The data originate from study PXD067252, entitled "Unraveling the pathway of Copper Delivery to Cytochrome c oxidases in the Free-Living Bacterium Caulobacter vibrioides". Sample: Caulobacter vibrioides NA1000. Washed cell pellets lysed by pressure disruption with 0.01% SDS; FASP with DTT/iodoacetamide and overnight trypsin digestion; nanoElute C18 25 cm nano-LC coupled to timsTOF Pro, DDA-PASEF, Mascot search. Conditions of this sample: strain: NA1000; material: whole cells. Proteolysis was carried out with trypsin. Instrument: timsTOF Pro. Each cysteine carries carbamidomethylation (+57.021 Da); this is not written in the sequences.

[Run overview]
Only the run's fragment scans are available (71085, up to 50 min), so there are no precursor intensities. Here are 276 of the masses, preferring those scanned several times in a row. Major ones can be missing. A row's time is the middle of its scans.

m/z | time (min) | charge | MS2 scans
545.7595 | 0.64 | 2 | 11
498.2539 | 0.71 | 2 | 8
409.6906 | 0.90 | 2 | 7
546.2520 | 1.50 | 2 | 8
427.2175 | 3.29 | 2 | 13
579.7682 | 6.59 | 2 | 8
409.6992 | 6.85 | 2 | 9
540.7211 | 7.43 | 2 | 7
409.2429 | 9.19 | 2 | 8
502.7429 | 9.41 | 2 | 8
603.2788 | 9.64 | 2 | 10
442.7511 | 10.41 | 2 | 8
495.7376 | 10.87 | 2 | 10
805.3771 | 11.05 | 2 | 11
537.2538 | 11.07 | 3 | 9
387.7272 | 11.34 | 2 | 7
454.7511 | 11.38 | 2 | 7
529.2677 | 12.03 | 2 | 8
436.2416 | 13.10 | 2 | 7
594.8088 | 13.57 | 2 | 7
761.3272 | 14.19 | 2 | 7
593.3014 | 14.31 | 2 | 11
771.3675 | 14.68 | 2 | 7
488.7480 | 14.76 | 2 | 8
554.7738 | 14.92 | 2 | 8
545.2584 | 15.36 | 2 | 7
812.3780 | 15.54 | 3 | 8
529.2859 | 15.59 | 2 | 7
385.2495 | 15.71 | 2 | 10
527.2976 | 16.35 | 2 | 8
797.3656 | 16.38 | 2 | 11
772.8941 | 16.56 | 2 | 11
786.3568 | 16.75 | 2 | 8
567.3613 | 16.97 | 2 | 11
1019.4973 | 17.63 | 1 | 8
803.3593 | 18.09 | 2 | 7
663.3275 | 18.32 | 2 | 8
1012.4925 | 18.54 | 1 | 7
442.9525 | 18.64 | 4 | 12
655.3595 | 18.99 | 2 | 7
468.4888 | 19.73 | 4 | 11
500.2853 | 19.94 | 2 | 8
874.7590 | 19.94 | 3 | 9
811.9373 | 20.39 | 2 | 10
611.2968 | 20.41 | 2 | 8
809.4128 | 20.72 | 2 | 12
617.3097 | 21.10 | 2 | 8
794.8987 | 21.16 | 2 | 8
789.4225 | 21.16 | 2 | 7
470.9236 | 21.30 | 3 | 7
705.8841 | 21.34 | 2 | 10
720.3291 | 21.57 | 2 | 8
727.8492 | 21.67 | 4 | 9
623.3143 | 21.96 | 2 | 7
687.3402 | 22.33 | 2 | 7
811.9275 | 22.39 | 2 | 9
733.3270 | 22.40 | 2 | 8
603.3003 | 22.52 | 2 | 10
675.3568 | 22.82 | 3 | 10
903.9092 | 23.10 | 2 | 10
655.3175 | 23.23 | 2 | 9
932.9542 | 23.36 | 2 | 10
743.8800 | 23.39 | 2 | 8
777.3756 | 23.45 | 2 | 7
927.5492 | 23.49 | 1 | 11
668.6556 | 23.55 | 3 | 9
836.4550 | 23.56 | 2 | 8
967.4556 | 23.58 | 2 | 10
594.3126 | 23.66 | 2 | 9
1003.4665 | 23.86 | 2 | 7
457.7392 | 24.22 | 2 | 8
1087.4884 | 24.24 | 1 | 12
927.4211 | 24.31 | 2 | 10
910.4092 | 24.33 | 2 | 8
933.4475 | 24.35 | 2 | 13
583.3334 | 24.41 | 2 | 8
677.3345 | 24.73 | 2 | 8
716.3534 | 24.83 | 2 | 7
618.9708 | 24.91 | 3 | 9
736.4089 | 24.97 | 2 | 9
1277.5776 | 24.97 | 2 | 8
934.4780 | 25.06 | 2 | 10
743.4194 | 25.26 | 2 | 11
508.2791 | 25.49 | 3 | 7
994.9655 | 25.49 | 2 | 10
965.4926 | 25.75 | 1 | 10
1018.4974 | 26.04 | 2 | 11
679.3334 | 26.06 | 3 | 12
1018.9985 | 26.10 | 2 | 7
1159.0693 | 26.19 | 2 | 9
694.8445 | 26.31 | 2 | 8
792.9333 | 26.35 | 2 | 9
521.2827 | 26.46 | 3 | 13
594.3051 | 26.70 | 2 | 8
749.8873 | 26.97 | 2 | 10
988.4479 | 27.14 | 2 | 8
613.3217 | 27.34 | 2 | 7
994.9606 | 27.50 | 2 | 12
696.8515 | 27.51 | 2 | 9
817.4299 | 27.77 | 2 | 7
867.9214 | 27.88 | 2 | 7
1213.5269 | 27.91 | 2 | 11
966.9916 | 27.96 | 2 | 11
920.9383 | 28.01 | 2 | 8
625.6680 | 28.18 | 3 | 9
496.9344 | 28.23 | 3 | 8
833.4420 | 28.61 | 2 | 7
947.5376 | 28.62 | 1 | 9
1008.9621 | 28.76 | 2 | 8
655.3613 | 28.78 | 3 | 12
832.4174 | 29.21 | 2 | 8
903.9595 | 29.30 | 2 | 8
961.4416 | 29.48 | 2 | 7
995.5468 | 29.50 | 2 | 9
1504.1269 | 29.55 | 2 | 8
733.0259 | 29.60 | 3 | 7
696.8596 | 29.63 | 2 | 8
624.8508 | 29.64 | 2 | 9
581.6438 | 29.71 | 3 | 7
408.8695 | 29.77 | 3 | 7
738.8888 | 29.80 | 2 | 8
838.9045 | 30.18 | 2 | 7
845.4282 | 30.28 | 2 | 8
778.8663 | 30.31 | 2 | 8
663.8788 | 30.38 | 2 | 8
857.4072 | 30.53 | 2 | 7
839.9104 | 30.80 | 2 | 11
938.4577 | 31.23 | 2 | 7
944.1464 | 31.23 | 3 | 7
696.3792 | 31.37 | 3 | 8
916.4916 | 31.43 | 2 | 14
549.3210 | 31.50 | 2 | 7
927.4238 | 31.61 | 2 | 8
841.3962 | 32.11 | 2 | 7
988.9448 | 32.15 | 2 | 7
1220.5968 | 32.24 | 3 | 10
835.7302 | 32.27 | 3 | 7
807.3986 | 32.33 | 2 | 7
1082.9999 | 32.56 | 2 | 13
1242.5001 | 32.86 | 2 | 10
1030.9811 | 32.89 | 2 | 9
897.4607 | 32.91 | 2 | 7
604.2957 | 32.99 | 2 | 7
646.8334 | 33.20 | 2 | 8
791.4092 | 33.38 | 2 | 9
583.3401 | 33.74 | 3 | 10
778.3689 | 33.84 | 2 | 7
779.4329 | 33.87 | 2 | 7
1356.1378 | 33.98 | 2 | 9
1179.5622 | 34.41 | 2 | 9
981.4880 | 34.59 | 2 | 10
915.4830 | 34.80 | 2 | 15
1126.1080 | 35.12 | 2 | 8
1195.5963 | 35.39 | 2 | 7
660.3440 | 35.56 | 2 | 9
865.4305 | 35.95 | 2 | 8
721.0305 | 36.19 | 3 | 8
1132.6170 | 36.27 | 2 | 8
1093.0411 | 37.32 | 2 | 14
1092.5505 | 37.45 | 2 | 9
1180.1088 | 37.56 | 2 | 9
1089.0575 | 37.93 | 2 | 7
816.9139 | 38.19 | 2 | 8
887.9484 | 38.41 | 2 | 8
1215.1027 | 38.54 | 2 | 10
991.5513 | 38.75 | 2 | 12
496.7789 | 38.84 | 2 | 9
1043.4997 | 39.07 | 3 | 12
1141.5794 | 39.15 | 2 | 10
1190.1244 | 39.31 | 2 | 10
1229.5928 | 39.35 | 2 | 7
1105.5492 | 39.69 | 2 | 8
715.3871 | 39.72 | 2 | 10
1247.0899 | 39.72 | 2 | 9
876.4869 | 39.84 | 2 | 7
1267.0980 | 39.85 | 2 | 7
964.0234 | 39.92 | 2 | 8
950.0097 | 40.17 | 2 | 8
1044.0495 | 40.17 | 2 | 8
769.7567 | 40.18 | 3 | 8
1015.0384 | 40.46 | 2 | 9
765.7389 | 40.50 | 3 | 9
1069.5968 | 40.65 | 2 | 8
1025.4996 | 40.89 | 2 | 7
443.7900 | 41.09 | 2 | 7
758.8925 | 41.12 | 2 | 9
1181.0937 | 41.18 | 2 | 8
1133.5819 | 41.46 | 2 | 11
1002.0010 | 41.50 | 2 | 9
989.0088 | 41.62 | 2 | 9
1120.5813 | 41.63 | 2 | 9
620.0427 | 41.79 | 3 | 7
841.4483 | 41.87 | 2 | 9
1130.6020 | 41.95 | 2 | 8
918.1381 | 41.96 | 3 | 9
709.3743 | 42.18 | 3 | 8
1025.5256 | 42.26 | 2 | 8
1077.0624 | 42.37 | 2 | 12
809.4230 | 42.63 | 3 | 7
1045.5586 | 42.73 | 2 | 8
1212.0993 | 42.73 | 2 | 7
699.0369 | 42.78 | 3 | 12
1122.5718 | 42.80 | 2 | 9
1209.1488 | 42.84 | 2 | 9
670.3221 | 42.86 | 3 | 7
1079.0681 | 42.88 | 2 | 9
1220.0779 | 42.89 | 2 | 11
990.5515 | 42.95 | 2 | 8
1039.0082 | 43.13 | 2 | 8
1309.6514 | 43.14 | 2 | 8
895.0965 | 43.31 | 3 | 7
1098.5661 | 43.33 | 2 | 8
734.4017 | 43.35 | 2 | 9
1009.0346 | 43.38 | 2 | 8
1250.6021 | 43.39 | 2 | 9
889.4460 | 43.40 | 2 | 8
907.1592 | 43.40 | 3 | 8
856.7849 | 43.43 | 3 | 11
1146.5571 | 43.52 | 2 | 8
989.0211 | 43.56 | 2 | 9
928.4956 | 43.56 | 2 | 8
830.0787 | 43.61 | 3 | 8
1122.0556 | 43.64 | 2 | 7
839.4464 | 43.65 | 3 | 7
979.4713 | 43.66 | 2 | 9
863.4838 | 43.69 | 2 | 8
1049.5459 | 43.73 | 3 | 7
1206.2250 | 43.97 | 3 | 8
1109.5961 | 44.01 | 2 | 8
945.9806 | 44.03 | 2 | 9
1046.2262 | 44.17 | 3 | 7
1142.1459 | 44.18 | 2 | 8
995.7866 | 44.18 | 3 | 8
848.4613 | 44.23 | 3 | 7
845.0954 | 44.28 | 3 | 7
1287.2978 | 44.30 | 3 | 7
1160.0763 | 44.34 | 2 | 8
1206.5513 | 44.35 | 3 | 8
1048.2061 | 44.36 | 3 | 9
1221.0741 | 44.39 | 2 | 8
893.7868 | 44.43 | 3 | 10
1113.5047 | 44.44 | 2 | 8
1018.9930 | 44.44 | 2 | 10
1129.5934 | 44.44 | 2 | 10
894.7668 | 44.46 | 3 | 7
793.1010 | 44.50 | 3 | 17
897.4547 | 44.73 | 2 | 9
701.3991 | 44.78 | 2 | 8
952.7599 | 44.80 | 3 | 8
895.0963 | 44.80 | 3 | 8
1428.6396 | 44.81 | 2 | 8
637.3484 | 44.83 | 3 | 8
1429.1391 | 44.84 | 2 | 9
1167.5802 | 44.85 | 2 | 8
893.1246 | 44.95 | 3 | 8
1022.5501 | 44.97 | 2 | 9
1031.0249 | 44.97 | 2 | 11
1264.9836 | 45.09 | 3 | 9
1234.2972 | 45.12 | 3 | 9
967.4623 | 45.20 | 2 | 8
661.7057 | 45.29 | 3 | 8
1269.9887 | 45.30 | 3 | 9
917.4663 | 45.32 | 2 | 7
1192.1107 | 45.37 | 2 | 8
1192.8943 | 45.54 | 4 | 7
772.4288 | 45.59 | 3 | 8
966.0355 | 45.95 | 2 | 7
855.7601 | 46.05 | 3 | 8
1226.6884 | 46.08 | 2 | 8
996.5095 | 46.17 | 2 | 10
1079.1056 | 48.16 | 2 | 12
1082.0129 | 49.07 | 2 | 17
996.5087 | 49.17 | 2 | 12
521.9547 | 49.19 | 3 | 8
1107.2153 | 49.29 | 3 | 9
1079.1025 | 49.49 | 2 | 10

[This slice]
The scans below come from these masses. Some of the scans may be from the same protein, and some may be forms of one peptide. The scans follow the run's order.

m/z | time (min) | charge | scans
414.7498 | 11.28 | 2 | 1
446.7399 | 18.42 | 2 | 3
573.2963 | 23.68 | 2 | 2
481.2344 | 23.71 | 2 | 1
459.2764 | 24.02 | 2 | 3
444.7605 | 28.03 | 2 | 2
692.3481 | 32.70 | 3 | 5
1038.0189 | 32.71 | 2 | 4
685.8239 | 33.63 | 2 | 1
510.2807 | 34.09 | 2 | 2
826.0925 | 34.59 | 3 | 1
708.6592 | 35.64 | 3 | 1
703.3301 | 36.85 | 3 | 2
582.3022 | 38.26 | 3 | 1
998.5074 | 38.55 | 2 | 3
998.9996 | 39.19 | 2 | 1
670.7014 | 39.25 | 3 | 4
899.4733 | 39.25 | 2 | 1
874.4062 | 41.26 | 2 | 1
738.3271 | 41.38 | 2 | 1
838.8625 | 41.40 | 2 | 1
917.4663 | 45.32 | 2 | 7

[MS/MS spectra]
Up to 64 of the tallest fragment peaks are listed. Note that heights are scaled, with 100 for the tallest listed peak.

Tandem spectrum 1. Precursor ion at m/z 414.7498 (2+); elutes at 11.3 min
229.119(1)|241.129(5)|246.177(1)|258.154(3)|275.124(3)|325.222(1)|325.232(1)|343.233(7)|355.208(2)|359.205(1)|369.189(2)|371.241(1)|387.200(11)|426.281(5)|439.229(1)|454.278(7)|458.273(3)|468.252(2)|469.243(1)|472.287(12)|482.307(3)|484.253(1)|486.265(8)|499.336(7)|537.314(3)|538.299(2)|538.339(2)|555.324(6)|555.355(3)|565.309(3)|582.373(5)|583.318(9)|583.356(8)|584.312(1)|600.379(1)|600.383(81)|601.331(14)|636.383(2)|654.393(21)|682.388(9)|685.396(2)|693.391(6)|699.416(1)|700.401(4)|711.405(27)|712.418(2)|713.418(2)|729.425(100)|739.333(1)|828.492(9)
Best hit: VETRPVK - confident, 99%
Peak assignments:
y6	729.43
y5	600.38
y6-H2O	711.41
a6	654.39
internal-ETR	387.20
b5	583.32
b6	682.39
precursor	828.49
b4	486.27
y5-NH3	583.36
y4	499.34
y3	343.23
internal-TRPV	454.28
a5	555.32
y5-H2O	582.37
internal-TR	258.15
b5-H2O	565.31
y4-NH3	482.31
a4	458.27
internal-ETR-H2O	369.19
b4-H2O	468.25
internal-TRP	355.21
b2	229.12
y2	246.18
internal-ETRP	484.25
y3-H2O	325.22
b4-NH3	469.24

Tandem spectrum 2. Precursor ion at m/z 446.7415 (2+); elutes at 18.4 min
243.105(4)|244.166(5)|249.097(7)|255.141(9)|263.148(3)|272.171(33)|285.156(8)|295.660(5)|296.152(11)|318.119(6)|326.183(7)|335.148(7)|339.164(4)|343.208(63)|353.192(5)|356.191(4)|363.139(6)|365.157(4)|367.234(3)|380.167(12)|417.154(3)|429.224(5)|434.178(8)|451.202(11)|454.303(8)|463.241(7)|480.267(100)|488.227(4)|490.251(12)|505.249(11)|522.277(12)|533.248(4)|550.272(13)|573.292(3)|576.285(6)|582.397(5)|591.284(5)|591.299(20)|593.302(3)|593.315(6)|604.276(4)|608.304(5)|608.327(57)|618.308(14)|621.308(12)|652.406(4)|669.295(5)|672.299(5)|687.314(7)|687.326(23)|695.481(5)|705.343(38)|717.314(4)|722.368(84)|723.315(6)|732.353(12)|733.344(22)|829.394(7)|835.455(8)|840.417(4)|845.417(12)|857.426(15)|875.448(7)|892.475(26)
Best hit: GLNQHAPR - confident, 99%
Peak assignments:
y4	480.27
y6	722.37
y3	343.21
y5	608.33
y6-NH3	705.34
y2	272.17
precursor	892.48
y5-NH3	591.30
b5	550.27
b6	621.31
internal-NQH	380.17
a5	522.28
internal-NQHA	451.20
y5-NH3++	296.15
b3	285.16
y7	835.46
y4-NH3	463.24
y3-NH3	326.18
a6	593.32
internal-LNQ	356.19
b5-NH3	533.25

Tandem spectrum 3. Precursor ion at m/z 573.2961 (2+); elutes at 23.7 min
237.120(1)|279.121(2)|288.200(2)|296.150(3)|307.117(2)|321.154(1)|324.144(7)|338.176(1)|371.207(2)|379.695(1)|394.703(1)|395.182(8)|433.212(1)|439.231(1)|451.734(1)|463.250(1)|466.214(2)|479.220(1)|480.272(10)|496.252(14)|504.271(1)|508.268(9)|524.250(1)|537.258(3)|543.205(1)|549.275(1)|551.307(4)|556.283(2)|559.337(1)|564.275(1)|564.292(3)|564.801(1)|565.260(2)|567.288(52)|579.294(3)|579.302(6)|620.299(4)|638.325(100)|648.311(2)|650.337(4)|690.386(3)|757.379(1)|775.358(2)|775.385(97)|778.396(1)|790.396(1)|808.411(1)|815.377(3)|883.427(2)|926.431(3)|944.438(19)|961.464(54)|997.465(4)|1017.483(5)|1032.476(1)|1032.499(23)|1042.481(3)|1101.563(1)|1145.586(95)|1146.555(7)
Best hit: LAWHAAGTYR - confident, 99%
Peak assignments:
y6	638.33
y7	775.39
precursor	1145.59
y8	961.46
y5	567.29
y9	1032.50
y8-NH3	944.44
y4	496.25
a4	480.27
b4	508.27
internal-AWH	395.18
internal-WH	324.14
b5	579.30
b6	650.34
a5	551.31
precursor-H2O++	564.29
internal-WH-CO	296.15
b3	371.21
y4-NH3	479.22
y2-NH3	321.15
b8-H2O	790.40
y3	439.23
y7-H2O	757.38
y5-H2O	549.28
b8	808.41

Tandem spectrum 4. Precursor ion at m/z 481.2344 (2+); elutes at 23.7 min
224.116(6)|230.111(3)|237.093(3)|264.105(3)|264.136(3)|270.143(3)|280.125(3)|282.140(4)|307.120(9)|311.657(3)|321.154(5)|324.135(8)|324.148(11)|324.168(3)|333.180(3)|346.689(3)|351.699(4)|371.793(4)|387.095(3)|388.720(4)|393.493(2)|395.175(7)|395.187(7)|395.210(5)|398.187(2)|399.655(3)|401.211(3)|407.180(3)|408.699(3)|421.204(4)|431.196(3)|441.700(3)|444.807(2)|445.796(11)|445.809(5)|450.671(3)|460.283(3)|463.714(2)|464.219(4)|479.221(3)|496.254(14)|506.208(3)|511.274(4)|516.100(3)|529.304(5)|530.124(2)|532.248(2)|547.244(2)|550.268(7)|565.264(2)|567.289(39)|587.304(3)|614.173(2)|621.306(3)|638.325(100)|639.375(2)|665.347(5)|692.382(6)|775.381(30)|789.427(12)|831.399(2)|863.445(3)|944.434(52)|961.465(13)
Against scan 3, the neutral mass is about 184.12 Da lighter. Recurring here: scan 3's y4, y5, y6 and y7. Shifted by that mass: that scan's b4 to 324.15 (b2 here), b5 to 395.19 (b3 here).
Best hit: WHAAGTYR - confident, 98%
Peak assignments:
y6	638.33
y5	567.29
y7	775.38
y4	496.25
precursor	961.47
b2	324.15
b3	395.19
y5-NH3	550.27
y2-NH3	321.15
y4-NH3	479.22
y6-NH3	621.31

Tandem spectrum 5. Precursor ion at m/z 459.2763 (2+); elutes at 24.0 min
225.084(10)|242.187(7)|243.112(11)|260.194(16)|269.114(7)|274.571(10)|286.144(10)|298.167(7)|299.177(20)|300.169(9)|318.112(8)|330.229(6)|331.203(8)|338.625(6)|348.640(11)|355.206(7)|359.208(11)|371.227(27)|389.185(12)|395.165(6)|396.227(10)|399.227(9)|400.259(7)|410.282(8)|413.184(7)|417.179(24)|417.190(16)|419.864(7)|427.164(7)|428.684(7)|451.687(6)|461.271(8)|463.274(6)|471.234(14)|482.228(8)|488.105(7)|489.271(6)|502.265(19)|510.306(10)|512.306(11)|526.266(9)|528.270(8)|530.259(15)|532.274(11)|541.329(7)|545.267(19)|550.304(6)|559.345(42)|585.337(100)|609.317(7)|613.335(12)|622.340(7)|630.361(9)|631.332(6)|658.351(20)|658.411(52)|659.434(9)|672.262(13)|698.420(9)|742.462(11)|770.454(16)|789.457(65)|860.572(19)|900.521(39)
Best hit: KMVEGILK - confident, 99%
Peak assignments:
y7	789.46
y6	658.41
y5	559.35
internal-MVEG	417.18
b6	658.35
b5	545.27
y2	260.19
b4-NH3	471.23
b2-NH3	243.11
b3	359.21
a6	630.36
y5-H2O	541.33

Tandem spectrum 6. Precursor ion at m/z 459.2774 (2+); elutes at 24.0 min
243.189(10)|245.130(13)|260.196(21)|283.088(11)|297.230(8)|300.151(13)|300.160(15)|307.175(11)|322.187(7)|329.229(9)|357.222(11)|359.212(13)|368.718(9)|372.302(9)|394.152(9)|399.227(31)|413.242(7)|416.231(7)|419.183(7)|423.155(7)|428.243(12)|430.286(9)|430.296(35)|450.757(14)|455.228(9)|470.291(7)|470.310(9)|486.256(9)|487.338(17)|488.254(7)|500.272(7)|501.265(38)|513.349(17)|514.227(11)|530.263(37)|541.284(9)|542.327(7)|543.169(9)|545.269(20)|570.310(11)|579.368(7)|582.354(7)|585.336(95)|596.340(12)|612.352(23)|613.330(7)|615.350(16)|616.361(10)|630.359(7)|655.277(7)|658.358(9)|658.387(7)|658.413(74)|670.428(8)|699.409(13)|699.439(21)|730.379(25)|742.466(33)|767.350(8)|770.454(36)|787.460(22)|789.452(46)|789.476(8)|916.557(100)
Same precursor as scan 5 and at about the same time. Recurring here: that scan's b3, b5, b6, y2, y6 and y7.
Best hit: KMVEGILK - confident, 99%
Peak assignments:
y6	658.41
y7	789.45
y4	430.30
y2	260.20
b5	545.27
precursor-NH3++	450.76
b3	359.21
b6	658.36
internal-EGIL	413.24
b4	488.25
y5-NH3	542.33
a6	630.36

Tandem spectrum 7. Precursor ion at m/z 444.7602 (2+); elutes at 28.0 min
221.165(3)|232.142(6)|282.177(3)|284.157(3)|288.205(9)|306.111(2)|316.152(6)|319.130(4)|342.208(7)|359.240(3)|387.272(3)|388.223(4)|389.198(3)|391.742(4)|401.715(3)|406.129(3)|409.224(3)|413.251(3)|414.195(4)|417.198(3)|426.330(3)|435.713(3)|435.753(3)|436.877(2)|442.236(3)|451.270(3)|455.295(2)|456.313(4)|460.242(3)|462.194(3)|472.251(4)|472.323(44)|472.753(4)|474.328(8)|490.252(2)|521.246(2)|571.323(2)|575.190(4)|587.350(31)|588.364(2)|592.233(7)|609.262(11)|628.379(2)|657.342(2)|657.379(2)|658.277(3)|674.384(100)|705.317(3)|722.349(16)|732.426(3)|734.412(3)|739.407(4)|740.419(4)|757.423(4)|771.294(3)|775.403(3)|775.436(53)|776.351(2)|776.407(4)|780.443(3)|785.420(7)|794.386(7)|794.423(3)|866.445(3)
Best hit: LTSDLALR - confident, 99%
Peak assignments:
y6	674.38
y7	775.44
y4	472.32
y5	587.35
y2	288.21
y3-NH3	342.21
internal-SDL	316.15
y7++	388.22
y7-H2O	757.42
precursor-H2O++	435.75
b4	417.20
y3	359.24
b3-H2O	284.16
y4-NH3	455.30

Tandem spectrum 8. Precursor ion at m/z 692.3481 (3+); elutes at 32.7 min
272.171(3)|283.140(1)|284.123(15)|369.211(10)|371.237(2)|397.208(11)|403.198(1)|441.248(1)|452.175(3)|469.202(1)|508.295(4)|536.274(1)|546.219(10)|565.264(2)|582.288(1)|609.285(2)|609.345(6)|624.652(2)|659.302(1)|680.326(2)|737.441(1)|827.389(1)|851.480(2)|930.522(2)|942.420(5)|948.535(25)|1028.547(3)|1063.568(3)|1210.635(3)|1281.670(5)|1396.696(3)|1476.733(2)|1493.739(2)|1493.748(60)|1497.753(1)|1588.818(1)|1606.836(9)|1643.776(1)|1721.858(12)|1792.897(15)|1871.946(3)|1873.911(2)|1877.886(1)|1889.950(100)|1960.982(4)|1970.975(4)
Best hit: NAPADIPDAFDPNKTHVPR - confident, 99%
Peak assignments:
y17	1889.95
y13	1493.75
y8	948.54
internal-PAD	284.12
y16	1792.90
y15	1721.86
internal-PADI	397.21
internal-PDAFD	546.22
y14	1606.84
y5	609.35
y11	1281.67
y4	508.30
y18	1960.98
y10	1210.64
y12	1396.70
y17-H2O	1871.95
y2	272.17
y9	1063.57
b5-NH3	452.18
y7	851.48
internal-PADIPD	609.29
y3	371.24
y8-H2O	930.52
y13-NH3	1476.73
b6-NH3	565.26
y14-H2O	1588.82
b3	283.14
y6	737.44
internal-PNKT	441.25
b6	582.29
b5	469.20

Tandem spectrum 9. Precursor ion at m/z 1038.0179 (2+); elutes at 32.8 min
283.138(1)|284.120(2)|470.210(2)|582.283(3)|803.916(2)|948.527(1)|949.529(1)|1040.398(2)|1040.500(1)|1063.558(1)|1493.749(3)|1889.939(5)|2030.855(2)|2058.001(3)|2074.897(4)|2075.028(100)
Same neutral mass as scan 8, at another charge and at about the same time. The peaks in common include scan 8's b3, b6, y8, y9, y13 and y17.
Best hit: NAPADIPDAFDPNKTHVPR - fairly confident, 90%
Peak assignments:
precursor	2075.03
y17	1889.94
b6	582.28
y13	1493.75
y14++	803.92
y9	1063.56
y8	948.53
y8 isotope	949.53
b3	283.14

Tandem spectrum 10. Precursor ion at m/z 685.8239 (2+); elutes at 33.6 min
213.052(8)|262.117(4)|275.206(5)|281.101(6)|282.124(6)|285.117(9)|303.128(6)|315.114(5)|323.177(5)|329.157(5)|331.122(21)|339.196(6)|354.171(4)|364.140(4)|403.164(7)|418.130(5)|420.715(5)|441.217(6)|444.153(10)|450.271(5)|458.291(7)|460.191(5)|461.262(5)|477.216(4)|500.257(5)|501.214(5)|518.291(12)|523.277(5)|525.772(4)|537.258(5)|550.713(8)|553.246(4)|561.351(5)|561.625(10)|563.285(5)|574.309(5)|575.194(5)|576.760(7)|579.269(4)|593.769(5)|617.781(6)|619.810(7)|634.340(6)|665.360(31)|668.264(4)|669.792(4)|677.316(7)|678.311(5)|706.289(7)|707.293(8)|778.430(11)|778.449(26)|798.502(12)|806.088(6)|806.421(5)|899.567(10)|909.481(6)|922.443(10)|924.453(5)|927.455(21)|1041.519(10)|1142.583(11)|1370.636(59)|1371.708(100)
Best hit: DNTMMLFGDAKK - confident, 99%
Peak assignments:
precursor	1370.64
y6	665.36
y7	778.45
b3	331.12
y5	518.29
b4-H2O	444.15
b2-NH3	213.05
precursor-NH3++	677.32
b6	706.29
y8	909.48
a3	303.13
y2	275.21
b5-H2O	575.19
internal-TMML	477.22

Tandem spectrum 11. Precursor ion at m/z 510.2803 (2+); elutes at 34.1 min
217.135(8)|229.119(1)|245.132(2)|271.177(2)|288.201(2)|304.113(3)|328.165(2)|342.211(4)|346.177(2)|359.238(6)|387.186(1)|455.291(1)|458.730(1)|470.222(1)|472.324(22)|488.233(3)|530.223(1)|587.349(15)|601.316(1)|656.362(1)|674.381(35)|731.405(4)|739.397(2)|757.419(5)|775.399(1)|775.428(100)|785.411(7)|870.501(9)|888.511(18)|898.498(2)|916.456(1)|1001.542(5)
Relative to scan 7, this peptide measures about 131.04 Da heavier. The peaks in common include that scan's y2, y3, y4, y5, y6 and y7.
Best hit: MLTSDLALR - confident, 99%
Peak assignments:
y7	775.43
y6	674.38
y4	472.32
y8	888.51
y5	587.35
y8-H2O	870.50
a2	217.14
y3	359.24
y7-H2O	757.42
y3-NH3	342.21
internal-TSD	304.11
b3	346.18
y2	288.20
b3-H2O	328.17
b2	245.13
y2-NH3	271.18
internal-DL	229.12
b5-H2O	530.22
internal-SDLA	387.19

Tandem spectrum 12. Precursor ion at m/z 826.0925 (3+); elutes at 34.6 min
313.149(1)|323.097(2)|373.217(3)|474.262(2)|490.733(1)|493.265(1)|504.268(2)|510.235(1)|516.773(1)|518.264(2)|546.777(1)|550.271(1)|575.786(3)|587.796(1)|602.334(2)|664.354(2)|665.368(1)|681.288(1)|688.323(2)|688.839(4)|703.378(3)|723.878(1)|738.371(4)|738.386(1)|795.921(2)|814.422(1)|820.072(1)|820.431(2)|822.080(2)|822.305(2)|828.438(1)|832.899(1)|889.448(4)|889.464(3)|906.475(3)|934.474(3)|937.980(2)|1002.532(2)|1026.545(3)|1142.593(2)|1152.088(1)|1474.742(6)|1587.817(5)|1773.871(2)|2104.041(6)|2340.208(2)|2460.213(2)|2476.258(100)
Best hit: HGTGKGPDAITGGPEVIWTQTPTR - confident, 99%
Peak assignments:
precursor	2476.26
b16	1474.74
b21	2104.04
b17	1587.82
y7	889.45
y6	703.38
a10	906.48
y3	373.22
b10	934.47
b18	1773.87
b11++	518.26
b19++	937.98
y4	474.26
y8	1002.53
b15++	688.32
y5	602.33
b23-H2O++	1142.59
y11++	664.35
precursor-NH3+++	820.43
y8-NH3++	493.27
internal-TGGP	313.15
y15++	828.44
precursor-H2O+++	820.07
b12++	546.78

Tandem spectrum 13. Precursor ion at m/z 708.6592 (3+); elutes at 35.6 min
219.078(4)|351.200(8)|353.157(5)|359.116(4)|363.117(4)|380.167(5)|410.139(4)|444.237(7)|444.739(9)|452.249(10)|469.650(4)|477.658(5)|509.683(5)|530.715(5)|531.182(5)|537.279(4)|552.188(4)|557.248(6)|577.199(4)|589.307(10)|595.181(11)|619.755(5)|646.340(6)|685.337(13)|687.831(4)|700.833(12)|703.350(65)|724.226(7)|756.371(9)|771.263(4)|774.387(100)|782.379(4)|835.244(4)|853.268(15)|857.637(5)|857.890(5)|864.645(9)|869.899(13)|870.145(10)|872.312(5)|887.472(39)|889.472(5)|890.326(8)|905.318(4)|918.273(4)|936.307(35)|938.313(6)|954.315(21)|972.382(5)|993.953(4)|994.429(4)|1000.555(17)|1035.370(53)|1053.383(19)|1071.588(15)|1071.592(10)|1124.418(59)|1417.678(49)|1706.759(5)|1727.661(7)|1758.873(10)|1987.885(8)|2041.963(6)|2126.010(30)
Best hit: M[Oxidation]AM[Oxidation]NDEETVALIAGGHTFGK - confident, 99%
Peak assignments:
y8	774.39
y7	703.35
b10	1124.42
b9-H2O	1035.37
y9	887.47
b8-H2O	936.31
b8	954.32
b9	1053.38
y10	1000.56
b7	853.27
y7-H2O	685.34
b5	595.18
y5	589.31
y4	452.25
y11	1071.59
y17	1758.87
y8-H2O	756.37
y3	351.20
y9++	444.24
b6	724.23
internal-GGHT	353.16
b5-CH4SO	531.18
b2	219.08
internal-NDE	359.12

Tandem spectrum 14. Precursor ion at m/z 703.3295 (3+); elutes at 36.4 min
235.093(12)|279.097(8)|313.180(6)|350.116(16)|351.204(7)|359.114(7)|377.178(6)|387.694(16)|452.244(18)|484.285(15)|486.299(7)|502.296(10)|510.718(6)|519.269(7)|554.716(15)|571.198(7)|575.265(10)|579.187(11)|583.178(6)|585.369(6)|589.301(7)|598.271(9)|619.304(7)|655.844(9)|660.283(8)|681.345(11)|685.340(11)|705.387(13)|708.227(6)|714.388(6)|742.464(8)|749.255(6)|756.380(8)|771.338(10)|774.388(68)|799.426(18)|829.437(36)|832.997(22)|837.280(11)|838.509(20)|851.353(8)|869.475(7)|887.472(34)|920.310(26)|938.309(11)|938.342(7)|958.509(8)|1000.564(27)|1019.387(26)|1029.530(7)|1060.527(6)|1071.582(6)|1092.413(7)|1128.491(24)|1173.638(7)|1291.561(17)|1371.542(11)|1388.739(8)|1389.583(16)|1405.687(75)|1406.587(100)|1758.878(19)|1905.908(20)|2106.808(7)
Against scan 13, the neutral mass is about 15.99 Da lighter. Shared peaks include that scan's y3, y4, y5, y8, y9, y10, y11 and y17. Moved by the same mass: scan 13's b5 to 579.19, b6 to 708.23, b7 to 837.28, b8 to 938.31.
Best hit: M[Oxidation]AMNDEETVALIAGGHTFGK - tentative, 50%; else MAM[Oxidation]NDEETVALIAGGHTFGK - tentative, 45%
Positional isomers that this scan does not fully resolve.
Peak assignments, assuming the first:
y8	774.39
y9	887.47
y10	1000.56
b9-H2O	1019.39
b8-H2O	920.31
y17	1758.88
y4	452.24
y8++	387.69
b3	350.12
y7-H2O	685.34
b7	837.28
b8	938.31
b5	579.19
y8-H2O	756.38
y5	589.30
y9-H2O	869.48
internal-NDE	359.11
y3	351.20
y11	1071.58
b6	708.23

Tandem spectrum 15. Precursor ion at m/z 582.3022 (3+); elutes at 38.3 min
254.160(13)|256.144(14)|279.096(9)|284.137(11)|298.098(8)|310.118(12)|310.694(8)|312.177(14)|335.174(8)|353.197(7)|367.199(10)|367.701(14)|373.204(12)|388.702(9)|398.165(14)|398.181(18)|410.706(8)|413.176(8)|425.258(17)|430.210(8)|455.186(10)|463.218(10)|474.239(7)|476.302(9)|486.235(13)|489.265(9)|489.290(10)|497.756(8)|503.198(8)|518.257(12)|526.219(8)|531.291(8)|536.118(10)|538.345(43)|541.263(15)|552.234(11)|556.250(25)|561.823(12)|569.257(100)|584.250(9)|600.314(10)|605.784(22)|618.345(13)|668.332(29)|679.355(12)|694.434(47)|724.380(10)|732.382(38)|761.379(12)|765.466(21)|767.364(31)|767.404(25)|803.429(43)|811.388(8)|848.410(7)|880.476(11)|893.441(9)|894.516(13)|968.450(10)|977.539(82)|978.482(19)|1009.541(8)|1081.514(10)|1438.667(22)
Best hit: ALGENPWPIVVPCHR - fairly confident, 90%
Peak assignments:
y4	569.26
y8	977.54
y5	668.33
y6	767.40
internal-NPW	398.18
y2	312.18
internal-GENP	398.17
y11-NH3++	679.36
y7	880.48
y4-NH3	552.23
y3-NH3	455.19
y8++	489.27
b8-NH3	848.41

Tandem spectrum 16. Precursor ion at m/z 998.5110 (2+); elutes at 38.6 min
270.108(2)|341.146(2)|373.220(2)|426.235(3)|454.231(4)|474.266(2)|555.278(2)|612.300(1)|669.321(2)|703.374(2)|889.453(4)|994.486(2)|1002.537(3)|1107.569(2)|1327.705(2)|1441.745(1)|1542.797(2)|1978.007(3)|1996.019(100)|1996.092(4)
Against scan 12, the neutral mass is about 480.25 Da lighter. Shared peaks include that scan's y3, y4, y6, y7 and y8. Moved by the same mass: scan 12's b10 to 454.23 (b5 here), b16 to 994.49 (b11 here), b17 to 1107.57 (b12 here).
Best hit: GPDAITGGPEVIWTQTPTR - confident, 99%
Peak assignments:
precursor	1996.02
y7	889.45
b5	454.23
a5	426.24
y8	1002.54
b6	555.28
b4	341.15
y14	1542.80
y3	373.22
y6	703.37
b8	669.32
b11	994.49
b12	1107.57
y11	1327.71
y4	474.27
b3	270.11
b7	612.30
y13	1441.75

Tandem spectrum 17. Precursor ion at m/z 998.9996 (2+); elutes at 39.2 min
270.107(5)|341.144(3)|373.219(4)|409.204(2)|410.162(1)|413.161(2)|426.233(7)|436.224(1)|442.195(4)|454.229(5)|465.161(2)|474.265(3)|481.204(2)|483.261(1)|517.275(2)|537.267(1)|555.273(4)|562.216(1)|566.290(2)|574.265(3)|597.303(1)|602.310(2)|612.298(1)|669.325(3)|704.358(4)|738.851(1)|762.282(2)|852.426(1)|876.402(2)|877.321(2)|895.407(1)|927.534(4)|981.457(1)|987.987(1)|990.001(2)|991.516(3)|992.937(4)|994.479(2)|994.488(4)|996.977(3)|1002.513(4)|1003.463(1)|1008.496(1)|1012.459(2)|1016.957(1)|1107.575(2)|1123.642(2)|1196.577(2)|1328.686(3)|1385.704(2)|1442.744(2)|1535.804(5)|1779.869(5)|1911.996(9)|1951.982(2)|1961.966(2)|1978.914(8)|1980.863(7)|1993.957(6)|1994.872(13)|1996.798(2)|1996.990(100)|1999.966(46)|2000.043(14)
Relative to scan 16, this peptide measures about 0.98 Da heavier. Shared peaks include that scan's b5, b6, b7, b8, b11, b12, y3 and y4. Shifted by that mass: scan 16's y6 to 704.36, y11 to 1328.69, y13 to 1442.74.
Best hit: GPDAITGGPEVIWTQ[Deamidated]TPTR - fairly confident, 85%
Peak assignments:
precursor	1996.99
a5	426.23
b3	270.11
b5	454.23
b11	994.49
y3	373.22
y6	704.36
b6	555.27
b4	341.14
b8	669.33
y4	474.27
y11	1328.69
precursor-H2O++	990.00
b12	1107.58
y13	1442.74
y12	1385.70
b5-H2O	436.22
b7	612.30
b10	895.41
b6-H2O	537.27

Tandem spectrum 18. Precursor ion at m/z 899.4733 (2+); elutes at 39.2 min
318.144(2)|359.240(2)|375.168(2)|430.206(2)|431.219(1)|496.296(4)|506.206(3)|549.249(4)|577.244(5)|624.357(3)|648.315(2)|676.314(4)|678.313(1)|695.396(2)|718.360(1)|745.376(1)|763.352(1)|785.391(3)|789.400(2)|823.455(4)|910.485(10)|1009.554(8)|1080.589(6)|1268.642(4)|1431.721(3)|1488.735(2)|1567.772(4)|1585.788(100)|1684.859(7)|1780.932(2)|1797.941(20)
Best hit: IVPGYGMAVSQAQHALR - confident, 99%
Peak assignments:
y15	1585.79
precursor	1797.94
y8	910.49
y9	1009.55
y16	1684.86
y10	1080.59
internal-PGYGMA	577.24
y4	496.30
y15-H2O	1567.77
y7	823.46
y12	1268.64
y5	624.36
internal-PGYGM	506.21
y13	1431.72
b8	789.40
y14	1488.74
y6	695.40
internal-PGY	318.14
internal-PGYG	375.17
y3	359.24
b7	718.36

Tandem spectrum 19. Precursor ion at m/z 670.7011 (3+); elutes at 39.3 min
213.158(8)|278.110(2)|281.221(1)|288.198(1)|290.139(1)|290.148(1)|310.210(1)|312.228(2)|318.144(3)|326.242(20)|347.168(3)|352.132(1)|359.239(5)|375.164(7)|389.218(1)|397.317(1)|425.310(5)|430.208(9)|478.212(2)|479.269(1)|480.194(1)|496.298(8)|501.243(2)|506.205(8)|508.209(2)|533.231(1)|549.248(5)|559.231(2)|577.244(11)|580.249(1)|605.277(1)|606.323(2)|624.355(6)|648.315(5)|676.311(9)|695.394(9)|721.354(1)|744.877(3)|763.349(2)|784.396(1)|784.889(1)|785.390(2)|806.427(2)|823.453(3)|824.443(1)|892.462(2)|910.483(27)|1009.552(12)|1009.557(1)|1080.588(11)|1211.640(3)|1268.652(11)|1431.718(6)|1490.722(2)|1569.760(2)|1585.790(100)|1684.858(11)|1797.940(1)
Against scan 18, the neutral mass is about 212.15 Da heavier. Shared peaks include scan 18's y7, y8, y9, y10, y12, y13, y15 and y16.
Best hit: VIIVPGYGMAVSQAQHALR - confident, 99%
Peak assignments:
y15	1585.79
y8	910.48
b3	326.24
y9	1009.55
y16	1684.86
internal-PGYGMA	577.24
y10	1080.59
y12	1268.65
y6	695.39
y4	496.30
b2	213.16
internal-PGYGM	506.21
internal-PGYG	375.16
y13	1431.72
y5	624.36
b4	425.31
y3	359.24
y7	823.45
y11	1211.64
y14++	744.88
internal-PGY	318.14
y11++	606.32
y7-NH3	806.43
y15-NH3++ isotope	785.39
y4-NH3	479.27
y15-NH3++	784.89
y17	1797.94
internal-YGM	352.13
y2	288.20
a4	397.32
internal-IVP	310.21
y15-H2O++	784.40

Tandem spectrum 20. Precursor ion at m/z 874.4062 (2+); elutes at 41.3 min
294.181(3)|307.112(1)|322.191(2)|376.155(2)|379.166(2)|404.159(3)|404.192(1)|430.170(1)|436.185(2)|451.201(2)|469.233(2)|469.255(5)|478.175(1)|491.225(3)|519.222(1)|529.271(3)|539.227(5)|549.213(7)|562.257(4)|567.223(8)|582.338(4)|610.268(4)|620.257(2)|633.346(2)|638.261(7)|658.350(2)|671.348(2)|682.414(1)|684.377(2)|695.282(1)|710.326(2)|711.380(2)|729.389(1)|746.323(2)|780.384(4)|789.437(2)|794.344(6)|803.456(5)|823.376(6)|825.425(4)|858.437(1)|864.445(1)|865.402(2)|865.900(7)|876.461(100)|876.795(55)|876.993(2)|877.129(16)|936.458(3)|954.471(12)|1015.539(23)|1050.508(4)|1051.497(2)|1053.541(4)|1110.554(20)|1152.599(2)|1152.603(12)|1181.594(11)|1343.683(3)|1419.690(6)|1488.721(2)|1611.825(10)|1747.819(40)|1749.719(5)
Best hit: GMASGYAGVENELFFR - confident, 99%
Peak assignments:
precursor	1747.82
y9	1110.55
y7	954.47
y10	1181.59
b6	567.22
precursor-NH3++	865.90
b7	638.26
b6-H2O	549.21
b9	794.34
y3	469.26
a6	539.23
a7	610.27
y6	825.43
y4	582.34
y14++	780.38
y8	1053.54
y7-H2O	936.46
b5	404.16
y5	711.38
b7-H2O	620.26
y13	1488.72
precursor-H2O++	865.40
y2	322.19
b8	695.28

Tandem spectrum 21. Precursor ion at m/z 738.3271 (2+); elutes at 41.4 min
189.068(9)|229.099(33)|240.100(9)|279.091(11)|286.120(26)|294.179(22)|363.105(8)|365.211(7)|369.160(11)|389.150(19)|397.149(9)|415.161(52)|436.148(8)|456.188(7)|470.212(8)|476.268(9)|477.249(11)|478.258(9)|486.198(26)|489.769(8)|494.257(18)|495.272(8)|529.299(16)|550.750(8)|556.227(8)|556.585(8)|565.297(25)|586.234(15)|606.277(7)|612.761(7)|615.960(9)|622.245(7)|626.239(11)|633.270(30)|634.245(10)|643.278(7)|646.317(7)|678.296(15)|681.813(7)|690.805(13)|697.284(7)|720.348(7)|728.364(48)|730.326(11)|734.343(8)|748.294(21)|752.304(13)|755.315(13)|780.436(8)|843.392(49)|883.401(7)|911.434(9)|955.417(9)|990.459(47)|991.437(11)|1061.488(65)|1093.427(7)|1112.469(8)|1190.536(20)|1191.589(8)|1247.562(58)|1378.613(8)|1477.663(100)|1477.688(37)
Best hit: PMGEAFDYAEAFK - confident, 99%
Peak assignments:
y9	1061.49
y11	1247.56
b4	415.16
y7	843.39
y6	728.36
y8	990.46
b2	229.10
b6	633.27
b3	286.12
b5	486.20
y5	565.30
y2	294.18
b7	748.29
y10	1190.54
internal-MGEA	389.15
y4	494.26
internal-MG	189.07
b4-H2O	397.15
y12	1378.61
y3	365.21
b10-H2O	1093.43

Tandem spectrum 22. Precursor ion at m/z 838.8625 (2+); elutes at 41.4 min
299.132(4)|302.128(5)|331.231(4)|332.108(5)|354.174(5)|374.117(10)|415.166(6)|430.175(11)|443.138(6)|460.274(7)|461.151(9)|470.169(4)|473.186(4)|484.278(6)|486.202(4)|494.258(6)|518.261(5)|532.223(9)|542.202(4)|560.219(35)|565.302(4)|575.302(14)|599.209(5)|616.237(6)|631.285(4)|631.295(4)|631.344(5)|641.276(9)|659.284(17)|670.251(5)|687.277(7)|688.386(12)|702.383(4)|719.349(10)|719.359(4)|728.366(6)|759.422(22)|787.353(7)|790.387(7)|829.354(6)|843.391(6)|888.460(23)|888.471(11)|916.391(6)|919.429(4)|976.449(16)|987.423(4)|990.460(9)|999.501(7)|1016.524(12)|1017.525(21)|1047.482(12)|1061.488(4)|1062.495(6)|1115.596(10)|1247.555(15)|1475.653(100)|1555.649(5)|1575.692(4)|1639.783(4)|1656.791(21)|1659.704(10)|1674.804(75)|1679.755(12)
Compared with scan 21, the neutral mass is about 201.07 Da heavier. Recurring here: scan 21's y4, y5, y6, y7, y8, y9 and y11. Shifted by that mass: that scan's b2 to 430.18 (b4 here), b4 to 616.24 (b6 here), b5 to 687.28 (b7 here).
Best hit: SNPMGEAFDYAEAFK - confident, 99%
Peak assignments:
y13	1475.65
y11	1247.56
b4	430.18
y8	990.46
b7	687.28
y7	843.39
b6	616.24
y6	728.37
internal-PMGE	415.17
y4	494.26
b7-NH3	670.25
b6-NH3	599.21
b5-NH3	470.17
y5	565.30
internal-PMGEA	486.20
y9	1061.49
b3	299.13
Probable second peptide in the scan: VSDEEVQEALDELAK, charge 2, m/z 837.91; its peaks: y3 331.23, y4 460.27, b5 560.22, y5 575.30, b6 659.28, y6 688.39, y7 759.42, y8 888.47, b8 916.39, b9 987.42, y9 1016.52, y10 1115.60

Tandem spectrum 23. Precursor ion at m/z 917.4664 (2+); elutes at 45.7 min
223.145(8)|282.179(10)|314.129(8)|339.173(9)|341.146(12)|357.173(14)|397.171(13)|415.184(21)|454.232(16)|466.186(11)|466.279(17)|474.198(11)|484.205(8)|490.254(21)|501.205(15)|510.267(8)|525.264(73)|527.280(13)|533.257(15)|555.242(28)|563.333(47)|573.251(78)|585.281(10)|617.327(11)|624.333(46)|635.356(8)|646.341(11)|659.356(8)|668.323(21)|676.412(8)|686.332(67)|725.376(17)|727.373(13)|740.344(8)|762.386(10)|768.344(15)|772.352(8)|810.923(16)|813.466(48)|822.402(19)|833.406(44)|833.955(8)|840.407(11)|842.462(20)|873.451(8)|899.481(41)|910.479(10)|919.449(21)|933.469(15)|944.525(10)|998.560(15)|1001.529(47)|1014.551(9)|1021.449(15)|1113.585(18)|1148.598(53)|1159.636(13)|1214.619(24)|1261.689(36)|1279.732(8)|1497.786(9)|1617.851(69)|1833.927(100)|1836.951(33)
Best hit: TDPTSAIFGMPILDVEK - confident, 99%
Peak assignments:
precursor	1833.93
b6	573.25
y15	1617.85
b7	686.33
y10	1148.60
y7	813.47
y9	1001.53
b8	833.41
y11	1261.69
b6-H2O	555.24
y4	490.25
b7-H2O	668.32
b4	415.18
b10	1021.45
b4-H2O	397.17
internal-PTSAIF	617.33
y8	944.53
b3	314.13
b5-H2O	484.21

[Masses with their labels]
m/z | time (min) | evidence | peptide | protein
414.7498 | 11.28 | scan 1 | VETRPVK | NAD(P) transhydrogenase subunit beta (A0A0H3CEU9)
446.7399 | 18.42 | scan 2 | GLNQHAPR | katG
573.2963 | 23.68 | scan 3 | LAWHAAGTYR | katG
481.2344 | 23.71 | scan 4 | WHAAGTYR | katG
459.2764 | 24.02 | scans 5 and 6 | KMVEGILK | NAD(P) transhydrogenase subunit beta (A0A0H3CEU9)
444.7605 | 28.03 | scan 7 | LTSDLALR | katG
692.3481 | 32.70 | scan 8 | NAPADIPDAFDPNKTHVPR | katG
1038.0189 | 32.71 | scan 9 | NAPADIPDAFDPNKTHVPR | katG
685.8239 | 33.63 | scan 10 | DNTMMLFGDAKK | NAD(P) transhydrogenase subunit beta (A0A0H3CEU9)
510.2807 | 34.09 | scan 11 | MLTSDLALR | katG
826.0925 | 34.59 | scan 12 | HGTGKGPDAITGGPEVIWTQTPTR | katG
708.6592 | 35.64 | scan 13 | M[Oxidation]AM[Oxidation]NDEETVALIAGGHTFGK | katG
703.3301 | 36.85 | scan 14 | M[Oxidation]AMNDEETVALIAGGHTFGK (site uncertain) | katG
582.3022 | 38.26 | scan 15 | ALGENPWPIVVPCHR | methylated-DNA--[protein]-cysteine S-methyltransferase (A0A0H3C4E5)
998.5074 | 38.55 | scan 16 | GPDAITGGPEVIWTQTPTR | katG
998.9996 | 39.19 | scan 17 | GPDAITGGPEVIWTQ[Deamidated]TPTR | katG
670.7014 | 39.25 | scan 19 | VIIVPGYGMAVSQAQHALR | NAD(P) transhydrogenase subunit beta (A0A0H3CEU9)
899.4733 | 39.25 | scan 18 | IVPGYGMAVSQAQHALR | NAD(P) transhydrogenase subunit beta (A0A0H3CEU9)
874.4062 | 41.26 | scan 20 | GMASGYAGVENELFFR | NAD(P) transhydrogenase subunit beta (A0A0H3CEU9)
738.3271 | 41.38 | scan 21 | PMGEAFDYAEAFK | katG
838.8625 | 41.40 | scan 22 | SNPMGEAFDYAEAFK | katG
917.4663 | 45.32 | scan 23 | TDPTSAIFGMPILDVEK | NAD(P) transhydrogenase subunit beta (A0A0H3CEU9)

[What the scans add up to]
- Scans 1, 5, 6, 10, 18, 19, 20 and 23: 7 peptides of NAD(P) transhydrogenase subunit beta (CCNA_03412, A0A0H3CEU9). These scans cover residues 296-302, 319-337, 410-426 and 436-470 of its 472 residues.
- Scans 2, 3, 4, 7, 8, 9, 11, 12, 13, 14, 16, 17, 21 and 22: 11 peptides of Catalase-peroxidase (katG, O31066). These scans cover residues 35-57, 93-102, 243-262, 292-315 and 345-372 of its 727 residues.